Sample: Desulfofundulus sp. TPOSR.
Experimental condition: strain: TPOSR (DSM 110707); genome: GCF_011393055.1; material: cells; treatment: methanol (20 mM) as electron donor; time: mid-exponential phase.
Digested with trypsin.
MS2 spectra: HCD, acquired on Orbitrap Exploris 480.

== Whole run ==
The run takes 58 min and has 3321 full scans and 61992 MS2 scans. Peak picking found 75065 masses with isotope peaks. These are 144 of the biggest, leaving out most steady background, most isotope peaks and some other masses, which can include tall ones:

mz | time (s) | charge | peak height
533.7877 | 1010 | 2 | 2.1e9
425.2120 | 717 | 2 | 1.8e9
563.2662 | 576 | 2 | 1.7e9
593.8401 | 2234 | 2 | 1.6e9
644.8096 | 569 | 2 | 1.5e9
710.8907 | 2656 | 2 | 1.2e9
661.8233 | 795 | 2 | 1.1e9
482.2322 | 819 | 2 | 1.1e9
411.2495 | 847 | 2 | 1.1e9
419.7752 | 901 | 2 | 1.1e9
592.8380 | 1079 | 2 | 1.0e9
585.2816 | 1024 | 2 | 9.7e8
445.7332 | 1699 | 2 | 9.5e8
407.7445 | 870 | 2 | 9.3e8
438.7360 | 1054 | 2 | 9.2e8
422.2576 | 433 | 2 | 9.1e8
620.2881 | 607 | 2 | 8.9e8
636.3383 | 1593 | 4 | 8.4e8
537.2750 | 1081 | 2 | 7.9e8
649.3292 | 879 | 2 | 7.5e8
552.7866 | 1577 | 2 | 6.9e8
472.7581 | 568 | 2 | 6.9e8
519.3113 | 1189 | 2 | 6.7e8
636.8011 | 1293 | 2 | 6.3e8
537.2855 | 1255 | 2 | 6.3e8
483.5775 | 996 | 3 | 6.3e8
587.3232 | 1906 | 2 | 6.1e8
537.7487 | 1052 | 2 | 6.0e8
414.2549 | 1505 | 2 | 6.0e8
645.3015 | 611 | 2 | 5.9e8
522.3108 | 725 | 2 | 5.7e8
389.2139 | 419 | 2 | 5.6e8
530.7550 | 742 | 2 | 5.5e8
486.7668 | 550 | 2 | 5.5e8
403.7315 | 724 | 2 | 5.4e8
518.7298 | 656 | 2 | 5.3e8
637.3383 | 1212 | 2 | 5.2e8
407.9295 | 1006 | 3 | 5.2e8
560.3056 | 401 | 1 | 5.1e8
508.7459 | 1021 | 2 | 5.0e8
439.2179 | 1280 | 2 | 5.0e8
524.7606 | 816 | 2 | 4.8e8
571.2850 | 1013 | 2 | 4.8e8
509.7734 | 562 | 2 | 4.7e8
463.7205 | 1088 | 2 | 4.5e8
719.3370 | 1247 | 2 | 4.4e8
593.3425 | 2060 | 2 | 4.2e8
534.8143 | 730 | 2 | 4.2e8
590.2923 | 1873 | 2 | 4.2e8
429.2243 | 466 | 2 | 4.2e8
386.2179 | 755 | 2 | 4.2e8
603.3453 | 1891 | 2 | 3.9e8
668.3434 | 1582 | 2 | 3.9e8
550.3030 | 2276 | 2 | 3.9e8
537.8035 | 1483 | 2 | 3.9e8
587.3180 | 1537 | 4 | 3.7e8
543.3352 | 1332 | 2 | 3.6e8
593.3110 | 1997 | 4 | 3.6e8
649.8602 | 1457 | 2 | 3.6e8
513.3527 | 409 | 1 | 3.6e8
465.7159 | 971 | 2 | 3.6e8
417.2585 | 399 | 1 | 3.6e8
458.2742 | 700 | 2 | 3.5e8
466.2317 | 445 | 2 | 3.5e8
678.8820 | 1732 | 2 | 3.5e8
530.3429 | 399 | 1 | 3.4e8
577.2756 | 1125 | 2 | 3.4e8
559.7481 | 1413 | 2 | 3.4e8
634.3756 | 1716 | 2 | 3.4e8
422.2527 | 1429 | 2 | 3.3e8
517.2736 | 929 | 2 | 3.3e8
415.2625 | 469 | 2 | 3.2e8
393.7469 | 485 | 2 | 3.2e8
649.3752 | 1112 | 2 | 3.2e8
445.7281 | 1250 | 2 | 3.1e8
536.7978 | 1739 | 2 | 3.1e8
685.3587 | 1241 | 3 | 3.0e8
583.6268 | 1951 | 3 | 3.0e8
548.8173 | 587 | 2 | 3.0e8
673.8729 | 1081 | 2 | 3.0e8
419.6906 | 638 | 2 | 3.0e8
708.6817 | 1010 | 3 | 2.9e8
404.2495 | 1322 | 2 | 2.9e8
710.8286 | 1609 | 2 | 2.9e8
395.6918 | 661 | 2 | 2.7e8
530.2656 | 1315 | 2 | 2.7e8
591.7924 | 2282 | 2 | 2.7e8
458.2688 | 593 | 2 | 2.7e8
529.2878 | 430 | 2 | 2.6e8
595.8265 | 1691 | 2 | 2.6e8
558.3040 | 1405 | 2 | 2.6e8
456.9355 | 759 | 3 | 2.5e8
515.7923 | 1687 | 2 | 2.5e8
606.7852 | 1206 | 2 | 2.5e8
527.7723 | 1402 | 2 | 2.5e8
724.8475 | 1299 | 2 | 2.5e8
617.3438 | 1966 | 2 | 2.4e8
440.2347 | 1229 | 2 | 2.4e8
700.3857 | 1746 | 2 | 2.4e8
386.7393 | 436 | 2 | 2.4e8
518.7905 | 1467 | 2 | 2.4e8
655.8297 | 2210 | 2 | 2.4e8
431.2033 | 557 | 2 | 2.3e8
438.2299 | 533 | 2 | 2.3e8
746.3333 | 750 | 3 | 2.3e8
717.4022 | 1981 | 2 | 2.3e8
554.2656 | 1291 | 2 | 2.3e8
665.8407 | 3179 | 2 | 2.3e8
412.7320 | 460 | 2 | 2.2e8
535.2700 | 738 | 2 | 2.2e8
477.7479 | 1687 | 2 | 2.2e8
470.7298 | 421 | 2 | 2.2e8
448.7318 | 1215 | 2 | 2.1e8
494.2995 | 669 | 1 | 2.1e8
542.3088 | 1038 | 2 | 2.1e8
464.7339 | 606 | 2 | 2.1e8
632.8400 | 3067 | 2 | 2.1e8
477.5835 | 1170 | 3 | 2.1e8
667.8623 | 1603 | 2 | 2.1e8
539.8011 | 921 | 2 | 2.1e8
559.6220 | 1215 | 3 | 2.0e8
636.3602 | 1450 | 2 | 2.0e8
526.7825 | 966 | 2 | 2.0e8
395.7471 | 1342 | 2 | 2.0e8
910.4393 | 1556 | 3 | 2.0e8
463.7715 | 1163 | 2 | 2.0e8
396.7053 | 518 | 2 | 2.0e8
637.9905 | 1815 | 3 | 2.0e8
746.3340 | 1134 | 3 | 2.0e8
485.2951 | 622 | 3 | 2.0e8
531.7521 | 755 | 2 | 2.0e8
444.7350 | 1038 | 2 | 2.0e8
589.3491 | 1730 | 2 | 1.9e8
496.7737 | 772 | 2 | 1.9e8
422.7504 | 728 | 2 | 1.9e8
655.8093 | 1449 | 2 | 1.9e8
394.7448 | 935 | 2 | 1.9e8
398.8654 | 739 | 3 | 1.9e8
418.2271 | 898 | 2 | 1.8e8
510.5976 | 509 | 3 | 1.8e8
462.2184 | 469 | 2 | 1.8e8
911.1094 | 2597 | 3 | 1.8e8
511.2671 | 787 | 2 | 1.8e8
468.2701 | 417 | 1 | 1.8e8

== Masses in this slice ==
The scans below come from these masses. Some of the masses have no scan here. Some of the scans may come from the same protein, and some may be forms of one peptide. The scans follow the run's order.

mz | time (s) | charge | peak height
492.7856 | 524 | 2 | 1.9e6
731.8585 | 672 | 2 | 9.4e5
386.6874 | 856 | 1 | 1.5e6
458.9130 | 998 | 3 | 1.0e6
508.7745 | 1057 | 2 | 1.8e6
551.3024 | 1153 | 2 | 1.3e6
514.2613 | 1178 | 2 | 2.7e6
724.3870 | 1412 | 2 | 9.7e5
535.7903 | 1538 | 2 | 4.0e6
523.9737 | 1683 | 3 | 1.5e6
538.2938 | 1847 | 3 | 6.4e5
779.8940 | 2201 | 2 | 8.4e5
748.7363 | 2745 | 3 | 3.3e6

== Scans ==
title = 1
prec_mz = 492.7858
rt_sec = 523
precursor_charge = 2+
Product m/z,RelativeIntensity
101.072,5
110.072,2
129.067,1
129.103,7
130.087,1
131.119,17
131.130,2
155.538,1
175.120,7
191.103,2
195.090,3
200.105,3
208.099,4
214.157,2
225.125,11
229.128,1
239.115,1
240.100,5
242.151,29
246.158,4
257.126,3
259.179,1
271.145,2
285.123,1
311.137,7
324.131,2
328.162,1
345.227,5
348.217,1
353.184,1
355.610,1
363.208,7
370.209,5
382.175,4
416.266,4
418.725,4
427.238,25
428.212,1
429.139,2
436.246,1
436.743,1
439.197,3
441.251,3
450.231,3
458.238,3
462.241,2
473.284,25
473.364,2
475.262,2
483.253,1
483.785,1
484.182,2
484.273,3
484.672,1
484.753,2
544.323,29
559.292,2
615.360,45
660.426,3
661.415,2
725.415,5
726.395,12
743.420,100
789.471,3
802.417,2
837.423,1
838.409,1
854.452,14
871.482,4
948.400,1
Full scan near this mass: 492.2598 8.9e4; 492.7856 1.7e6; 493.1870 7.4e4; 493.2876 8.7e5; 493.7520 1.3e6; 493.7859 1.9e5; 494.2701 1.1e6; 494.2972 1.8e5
Rank 1: IQQAAGAVAR, probability 0.99
Marked peaks:
ion	m/z
y1	175.120
y2	246.158
y3	345.227
y4	416.266
y5	473.284
y6	544.323
y7	615.360
y8	743.420
y9	871.482
y9++	436.246
b2	242.151
b3	370.209
b4	441.251
y2-NH3	229.128
y8-NH3	726.395
y9-NH3	854.452
b2-NH3	225.125
b3-NH3	353.184
a2	214.157
parent-H2O++	483.785
parent-NH3++	484.273
int AG	129.067
int QA	200.105
int QQ	257.126
int QQA	328.162
Imm-Q	101.072

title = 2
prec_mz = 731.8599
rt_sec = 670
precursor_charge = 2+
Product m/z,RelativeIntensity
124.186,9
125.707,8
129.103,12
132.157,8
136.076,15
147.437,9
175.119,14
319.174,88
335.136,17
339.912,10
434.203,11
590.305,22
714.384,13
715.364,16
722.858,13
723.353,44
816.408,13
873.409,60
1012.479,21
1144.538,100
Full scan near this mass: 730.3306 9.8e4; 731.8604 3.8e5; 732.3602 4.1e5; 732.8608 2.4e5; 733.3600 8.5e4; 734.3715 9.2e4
Rank 1: GNYVRPEVNDGSR, probability 0.99
Marked peaks:
ion	m/z
y1	175.119
y3	319.174
y8	873.409
b3	335.136
b4	434.203
b5	590.305
b7	816.408
b10	1144.538
b9-NH3	1012.479
parent-H2O++	722.858
Imm-Y	136.076

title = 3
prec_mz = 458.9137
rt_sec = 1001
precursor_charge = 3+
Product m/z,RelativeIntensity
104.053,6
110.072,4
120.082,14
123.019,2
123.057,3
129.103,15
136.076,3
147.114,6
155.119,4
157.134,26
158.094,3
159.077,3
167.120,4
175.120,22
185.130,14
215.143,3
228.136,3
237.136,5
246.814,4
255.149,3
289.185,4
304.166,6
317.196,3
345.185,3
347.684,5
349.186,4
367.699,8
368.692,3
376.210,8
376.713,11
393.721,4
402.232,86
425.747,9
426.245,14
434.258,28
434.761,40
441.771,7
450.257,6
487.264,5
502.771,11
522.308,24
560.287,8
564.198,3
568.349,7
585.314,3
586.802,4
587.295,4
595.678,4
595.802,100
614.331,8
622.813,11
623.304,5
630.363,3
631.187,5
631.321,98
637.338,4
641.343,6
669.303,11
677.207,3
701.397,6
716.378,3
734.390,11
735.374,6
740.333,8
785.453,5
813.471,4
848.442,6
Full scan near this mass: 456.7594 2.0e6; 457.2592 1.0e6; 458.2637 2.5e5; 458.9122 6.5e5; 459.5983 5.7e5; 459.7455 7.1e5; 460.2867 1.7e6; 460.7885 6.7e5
Rank 1: LAADRNPDFTVR, probability 0.99
Marked peaks:
ion	m/z
y1	175.120
y4	522.308
y5	637.338
y6	734.390
y6++	367.699
y7	848.442
y8++	502.771
y9++	560.287
y10++	595.802
y11++	631.321
b2	185.130
b6	641.343
y1-NH3	158.094
y6-H2O	716.378
y10-H2O++	586.802
y10-NH3++	587.295
y11-NH3++	622.813
b2-H2O	167.120
b5-H2O++	255.149
a2	157.134
Imm-F	120.082

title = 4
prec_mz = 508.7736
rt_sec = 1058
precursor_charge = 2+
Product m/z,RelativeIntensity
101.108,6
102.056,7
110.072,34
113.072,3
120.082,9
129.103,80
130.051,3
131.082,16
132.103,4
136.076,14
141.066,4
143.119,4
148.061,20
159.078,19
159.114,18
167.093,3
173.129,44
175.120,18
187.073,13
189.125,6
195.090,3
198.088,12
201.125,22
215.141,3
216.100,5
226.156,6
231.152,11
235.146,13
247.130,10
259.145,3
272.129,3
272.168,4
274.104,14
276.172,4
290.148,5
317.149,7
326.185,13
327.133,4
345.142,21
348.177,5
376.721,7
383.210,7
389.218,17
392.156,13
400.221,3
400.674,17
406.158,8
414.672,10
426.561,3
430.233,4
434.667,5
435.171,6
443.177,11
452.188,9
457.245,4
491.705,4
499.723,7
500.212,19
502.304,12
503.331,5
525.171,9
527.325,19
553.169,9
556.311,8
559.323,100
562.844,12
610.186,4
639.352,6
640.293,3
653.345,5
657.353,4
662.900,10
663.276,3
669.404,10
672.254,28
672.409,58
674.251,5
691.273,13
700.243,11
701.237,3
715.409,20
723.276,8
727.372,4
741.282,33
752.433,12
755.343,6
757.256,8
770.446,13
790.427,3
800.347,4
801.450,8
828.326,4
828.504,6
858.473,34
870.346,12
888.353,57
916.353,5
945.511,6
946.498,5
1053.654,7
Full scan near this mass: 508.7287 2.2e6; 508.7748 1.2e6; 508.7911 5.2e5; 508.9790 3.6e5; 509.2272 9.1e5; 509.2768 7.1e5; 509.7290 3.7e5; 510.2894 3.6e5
Rank 1: ASGEIGIVDR, probability 0.99
Marked peaks:
ion	m/z
y1	175.120
y2	290.148
y3	389.218
y4	502.304
y5	559.323
y6	672.409
y7	801.450
y8	858.473
y9	945.511
b2	159.078
b3	216.100
b4	345.142
b2-H2O	141.066
b3-H2O	198.088
b4-H2O	327.133
a2	131.082
a4	317.149
int SGE	274.104
Imm-E	102.056

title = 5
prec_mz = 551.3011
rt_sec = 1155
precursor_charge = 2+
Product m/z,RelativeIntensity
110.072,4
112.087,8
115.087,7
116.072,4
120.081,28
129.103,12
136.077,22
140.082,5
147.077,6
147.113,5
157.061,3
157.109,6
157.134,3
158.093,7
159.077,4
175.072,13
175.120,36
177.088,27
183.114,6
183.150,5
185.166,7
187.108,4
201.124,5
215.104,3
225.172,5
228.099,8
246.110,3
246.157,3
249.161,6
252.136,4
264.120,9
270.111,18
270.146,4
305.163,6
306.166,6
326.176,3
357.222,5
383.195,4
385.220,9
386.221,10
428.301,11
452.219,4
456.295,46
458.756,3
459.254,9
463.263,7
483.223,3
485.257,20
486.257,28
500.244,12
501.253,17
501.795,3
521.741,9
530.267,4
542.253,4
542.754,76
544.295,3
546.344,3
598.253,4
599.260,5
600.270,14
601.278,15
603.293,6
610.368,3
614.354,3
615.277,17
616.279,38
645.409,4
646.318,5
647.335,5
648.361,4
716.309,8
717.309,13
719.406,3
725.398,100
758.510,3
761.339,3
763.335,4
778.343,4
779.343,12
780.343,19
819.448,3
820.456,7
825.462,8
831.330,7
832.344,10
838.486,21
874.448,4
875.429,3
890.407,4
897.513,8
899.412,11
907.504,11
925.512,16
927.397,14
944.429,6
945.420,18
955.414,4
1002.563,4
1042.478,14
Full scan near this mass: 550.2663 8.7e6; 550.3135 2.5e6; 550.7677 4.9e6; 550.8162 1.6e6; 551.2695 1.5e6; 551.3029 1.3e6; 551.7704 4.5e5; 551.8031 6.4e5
Rank 1: RVTVPGDISSA, probability 0.99
Marked peaks:
ion	m/z
y2	177.088
y3	264.120
b3	357.222
b4	456.295
b6	610.368
b7	725.398
b8	838.486
b9	925.512
b9++	463.263
y2-H2O	159.077
y3-H2O	246.110
b9-H2O	907.504
a4	428.301
a9	897.513
int PGD	270.111
int PGDI	383.195
Imm-R-NH3	112.087

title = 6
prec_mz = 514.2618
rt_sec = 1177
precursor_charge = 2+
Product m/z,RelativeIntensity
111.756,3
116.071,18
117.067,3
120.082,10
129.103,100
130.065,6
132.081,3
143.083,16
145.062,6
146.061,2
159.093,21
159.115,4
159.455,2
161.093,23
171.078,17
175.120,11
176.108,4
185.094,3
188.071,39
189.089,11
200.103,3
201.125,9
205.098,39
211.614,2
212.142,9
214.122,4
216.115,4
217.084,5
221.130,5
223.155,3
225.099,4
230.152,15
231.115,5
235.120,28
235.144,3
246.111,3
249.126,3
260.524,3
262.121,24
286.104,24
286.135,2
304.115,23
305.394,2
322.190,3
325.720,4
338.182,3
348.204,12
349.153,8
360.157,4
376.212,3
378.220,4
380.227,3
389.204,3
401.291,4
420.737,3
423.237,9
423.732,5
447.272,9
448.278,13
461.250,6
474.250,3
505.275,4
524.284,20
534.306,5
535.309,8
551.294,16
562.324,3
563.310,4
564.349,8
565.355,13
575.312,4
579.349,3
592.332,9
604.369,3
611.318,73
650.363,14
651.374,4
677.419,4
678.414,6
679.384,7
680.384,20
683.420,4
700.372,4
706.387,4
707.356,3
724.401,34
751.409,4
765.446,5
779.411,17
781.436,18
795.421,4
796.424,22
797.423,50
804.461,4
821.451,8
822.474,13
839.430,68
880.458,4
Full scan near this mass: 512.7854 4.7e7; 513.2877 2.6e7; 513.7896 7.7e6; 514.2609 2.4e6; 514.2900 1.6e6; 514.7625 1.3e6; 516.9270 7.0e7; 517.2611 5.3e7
Rank 1: STDLSTTFR, probability 0.99
Marked peaks:
ion	m/z
y1	175.120
y2	322.190
y3	423.237
y4	524.284
y5	611.318
y6	724.401
y7	839.430
b2	189.089
b3	304.115
y6-H2O	706.387
b2-H2O	171.078
b3-H2O	286.104
a2	161.093
Imm-F	120.082

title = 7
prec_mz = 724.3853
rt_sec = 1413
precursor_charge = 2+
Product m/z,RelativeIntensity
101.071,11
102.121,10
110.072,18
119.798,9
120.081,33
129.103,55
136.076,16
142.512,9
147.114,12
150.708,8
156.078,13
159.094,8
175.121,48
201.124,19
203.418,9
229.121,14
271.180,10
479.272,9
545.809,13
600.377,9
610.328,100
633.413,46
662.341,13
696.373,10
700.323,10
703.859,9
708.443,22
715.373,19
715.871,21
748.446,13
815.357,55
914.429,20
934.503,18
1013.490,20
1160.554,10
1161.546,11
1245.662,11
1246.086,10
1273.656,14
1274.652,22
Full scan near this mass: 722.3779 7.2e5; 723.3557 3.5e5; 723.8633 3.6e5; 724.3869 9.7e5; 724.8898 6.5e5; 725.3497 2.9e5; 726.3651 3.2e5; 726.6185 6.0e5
Rank 1: VEERGEDVVFLR, probability 0.99
Marked peaks:
ion	m/z
y1	175.121
y5	633.413
y6	748.446
y8	934.503
y9++	545.809
y10++	610.328
b2	229.121
b6	700.323
b7	815.357
b8	914.429
b9	1013.490
b10	1160.554
b11	1273.656
y2-NH3	271.180
a2	201.124
a11	1245.662
parent-H2O++	715.373
parent-NH3++	715.871
Imm-F	120.081

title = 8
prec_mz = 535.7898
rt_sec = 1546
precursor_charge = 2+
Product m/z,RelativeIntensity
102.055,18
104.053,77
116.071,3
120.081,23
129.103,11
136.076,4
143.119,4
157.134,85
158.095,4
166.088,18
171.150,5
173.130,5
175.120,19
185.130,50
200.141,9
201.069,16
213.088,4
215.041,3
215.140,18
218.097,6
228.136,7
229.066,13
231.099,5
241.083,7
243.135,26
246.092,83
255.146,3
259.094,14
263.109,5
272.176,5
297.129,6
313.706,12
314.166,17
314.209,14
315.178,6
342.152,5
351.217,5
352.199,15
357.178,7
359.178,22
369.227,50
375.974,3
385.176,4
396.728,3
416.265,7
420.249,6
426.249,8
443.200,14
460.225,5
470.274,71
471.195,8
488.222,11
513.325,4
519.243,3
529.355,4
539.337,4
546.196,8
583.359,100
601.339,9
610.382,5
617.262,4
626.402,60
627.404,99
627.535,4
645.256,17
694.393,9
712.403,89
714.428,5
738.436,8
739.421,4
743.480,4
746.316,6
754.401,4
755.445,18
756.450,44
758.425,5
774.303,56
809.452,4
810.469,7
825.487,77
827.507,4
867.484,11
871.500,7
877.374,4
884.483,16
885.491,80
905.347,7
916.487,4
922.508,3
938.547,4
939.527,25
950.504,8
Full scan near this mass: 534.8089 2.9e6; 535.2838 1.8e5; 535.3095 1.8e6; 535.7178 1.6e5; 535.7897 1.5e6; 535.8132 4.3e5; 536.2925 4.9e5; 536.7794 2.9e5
Rank 1: MNLEITPPR, probability 0.99
Marked peaks:
ion	m/z
y1	175.120
y2	272.176
y3	369.227
y4	470.274
y5	583.359
y6	712.403
y7	825.487
y8	939.527
b2	246.092
b3	359.178
b4	488.222
y1-NH3	158.095
y2-NH3	255.146
y3-H2O	351.217
y3-NH3	352.199
y6-H2O	694.393
y8-NH3	922.508
b2-NH3	229.066
b3-NH3	342.152
b4-NH3	471.195
a2	218.097
a4	460.225
int NL-CO	200.141
int IT	215.140
int NL	228.136
int LE	243.135
int NLE	357.178
Imm-E	102.055
Imm-M	104.053

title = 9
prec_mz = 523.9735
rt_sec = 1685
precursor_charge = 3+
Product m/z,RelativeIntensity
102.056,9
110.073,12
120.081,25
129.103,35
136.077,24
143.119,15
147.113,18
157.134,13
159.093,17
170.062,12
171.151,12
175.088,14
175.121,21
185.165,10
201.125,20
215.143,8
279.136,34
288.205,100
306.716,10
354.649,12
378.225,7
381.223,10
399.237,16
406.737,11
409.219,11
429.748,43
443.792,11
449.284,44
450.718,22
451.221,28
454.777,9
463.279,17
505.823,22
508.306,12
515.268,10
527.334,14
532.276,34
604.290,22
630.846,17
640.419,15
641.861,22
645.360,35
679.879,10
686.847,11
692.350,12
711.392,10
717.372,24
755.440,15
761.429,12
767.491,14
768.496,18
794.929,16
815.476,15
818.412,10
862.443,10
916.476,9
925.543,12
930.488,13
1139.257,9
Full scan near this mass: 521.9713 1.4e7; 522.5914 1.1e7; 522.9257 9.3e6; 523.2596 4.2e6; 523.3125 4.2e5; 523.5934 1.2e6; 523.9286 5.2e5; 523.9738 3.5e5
Rank 1: RLEKLDGLIEDIR, probability 0.99
Marked peaks:
ion	m/z
y1	175.121
y2	288.205
y4	532.276
y5	645.360
y7	815.476
y8	930.488
b3	399.237
b4	527.334
b5	640.419
b6	755.440
b6++	378.225
b7++	406.737
b8	925.543
b8++	463.279
b11++	641.861
b3-H2O	381.223
Imm-E	102.056

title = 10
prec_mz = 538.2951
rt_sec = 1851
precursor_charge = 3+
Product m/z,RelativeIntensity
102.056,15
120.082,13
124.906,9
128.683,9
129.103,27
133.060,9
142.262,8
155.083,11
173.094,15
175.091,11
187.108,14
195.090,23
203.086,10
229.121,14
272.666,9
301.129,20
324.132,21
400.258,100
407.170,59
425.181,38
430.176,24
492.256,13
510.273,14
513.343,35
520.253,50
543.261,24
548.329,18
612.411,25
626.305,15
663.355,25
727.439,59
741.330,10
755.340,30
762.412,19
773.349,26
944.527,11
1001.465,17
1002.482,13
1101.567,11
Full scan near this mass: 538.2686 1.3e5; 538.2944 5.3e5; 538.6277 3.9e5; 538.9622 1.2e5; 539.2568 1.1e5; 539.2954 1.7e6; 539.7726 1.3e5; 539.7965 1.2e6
Rank 1: YHELTELDVLPGVK, probability 0.99
Marked peaks:
ion	m/z
y4	400.258
y5	513.343
y6	612.411
y7	727.439
b2	301.129
b3	430.176
b4	543.261
b6	773.349
b8	1001.465
y1-H2O	129.103
b5-H2O	626.305
b6-H2O	755.340
int PG	155.083
int LD	229.121
Imm-E	102.056

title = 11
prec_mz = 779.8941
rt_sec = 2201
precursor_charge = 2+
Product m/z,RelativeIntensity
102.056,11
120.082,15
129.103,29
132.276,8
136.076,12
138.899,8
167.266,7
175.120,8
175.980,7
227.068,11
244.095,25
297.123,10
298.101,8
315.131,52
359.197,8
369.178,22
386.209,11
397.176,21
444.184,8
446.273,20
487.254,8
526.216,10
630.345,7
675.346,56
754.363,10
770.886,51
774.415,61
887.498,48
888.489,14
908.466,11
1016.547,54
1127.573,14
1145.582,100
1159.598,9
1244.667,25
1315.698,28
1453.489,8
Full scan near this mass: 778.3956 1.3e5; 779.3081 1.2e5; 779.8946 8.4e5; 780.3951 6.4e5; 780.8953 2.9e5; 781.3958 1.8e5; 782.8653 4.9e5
Rank 1: QDAVEELVNDSLAR, probability 0.99
Marked peaks:
ion	m/z
y1	175.120
y4	446.273
y6	675.346
y7	774.415
y8	887.498
y9	1016.547
y10	1145.582
y11	1244.667
y12	1315.698
b2	244.095
b3	315.131
y10-H2O	1127.573
b2-NH3	227.068
b3-H2O	297.123
b3-NH3	298.101
b4-NH3	397.176
b5-NH3	526.216
parent-H2O++	770.886
Imm-E	102.056

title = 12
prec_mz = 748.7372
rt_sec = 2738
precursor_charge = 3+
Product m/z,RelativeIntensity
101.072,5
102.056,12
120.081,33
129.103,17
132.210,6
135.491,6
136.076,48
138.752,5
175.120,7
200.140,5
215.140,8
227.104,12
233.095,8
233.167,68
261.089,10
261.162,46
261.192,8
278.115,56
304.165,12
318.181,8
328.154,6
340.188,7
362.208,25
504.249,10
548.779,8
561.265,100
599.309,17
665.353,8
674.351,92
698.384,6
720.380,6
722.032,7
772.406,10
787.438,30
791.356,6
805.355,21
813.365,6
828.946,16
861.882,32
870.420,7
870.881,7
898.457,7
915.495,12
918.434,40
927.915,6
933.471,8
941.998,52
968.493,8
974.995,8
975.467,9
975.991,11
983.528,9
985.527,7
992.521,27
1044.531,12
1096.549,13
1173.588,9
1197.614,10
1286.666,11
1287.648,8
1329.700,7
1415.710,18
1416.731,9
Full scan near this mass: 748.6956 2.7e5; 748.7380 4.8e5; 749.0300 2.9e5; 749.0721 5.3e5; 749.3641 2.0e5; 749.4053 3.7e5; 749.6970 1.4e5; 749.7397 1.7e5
Rank 1: FITPELKELEEQILGAEER, probability 0.99
Marked peaks:
ion	m/z
y1	175.120
y2	304.165
y4	504.249
y5	561.265
y6	674.351
y7	787.438
y8	915.495
y9	1044.531
y10	1173.588
y11	1286.666
y12	1415.710
y13++	772.406
y14++	828.946
y16++	941.998
y17++	992.521
b2	261.162
b3	362.208
b11	1329.700
b11++	665.353
b12-H2O++	720.380
a2	233.167
int IT	215.140
int PE	227.104
int TPE	328.154
int PEL	340.188
Imm-Q	101.072
Imm-E	102.056
Imm-F	120.081

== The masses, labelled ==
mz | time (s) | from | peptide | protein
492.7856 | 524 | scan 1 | IQQAAGAVAR | mutS
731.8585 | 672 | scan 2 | GNYVRPEVNDGSR | mutS
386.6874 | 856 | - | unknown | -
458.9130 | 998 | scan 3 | LAADRNPDFTVR | DUF3883 domain-containing protein (A0A6N7ISX4)
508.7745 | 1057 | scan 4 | ASGEIGIVDR | mutS
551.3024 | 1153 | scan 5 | RVTVPGDISSA | aroA
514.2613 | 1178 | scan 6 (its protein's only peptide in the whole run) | STDLSTTFR | trpC (rests on one peptide)
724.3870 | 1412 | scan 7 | VEERGEDVVFLR | mutS
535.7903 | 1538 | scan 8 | MNLEITPPR | aroA
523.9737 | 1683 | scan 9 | RLEKLDGLIEDIR | DUF3883 domain-containing protein (A0A6N7ISX4)
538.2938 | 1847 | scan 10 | YHELTELDVLPGVK | mutS
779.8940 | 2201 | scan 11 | QDAVEELVNDSLAR | mutS
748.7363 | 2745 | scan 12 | FITPELKELEEQILGAEER | mutS

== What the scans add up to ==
- Scans 1, 2, 4, 7, 10, 11 and 12: 7 peptides of DNA mismatch repair protein MutS (mutS, A0A1M6BMV7, Desulfofundulus thermosubterraneus). These scans cover residues 323-336, 502-520, 543-552, 566-578, 645-654, 731-744 and 750-761 of its 868 residues.
- Scans 3 and 9: 2 peptides of DUF3883 domain-containing protein (GFC01_12355, A0A6N7ISX4, Desulfofundulus thermobenzoicus). These scans cover residues 274-285 and 443-455 of its 1207 residues.
- Scans 5 and 8: 2 peptides of 3-phosphoshikimate 1-carboxyvinyltransferase (aroA, A0A1M6HH97, Desulfofundulus thermosubterraneus). These scans cover residues 1-9 and 228-238 of its 430 residues.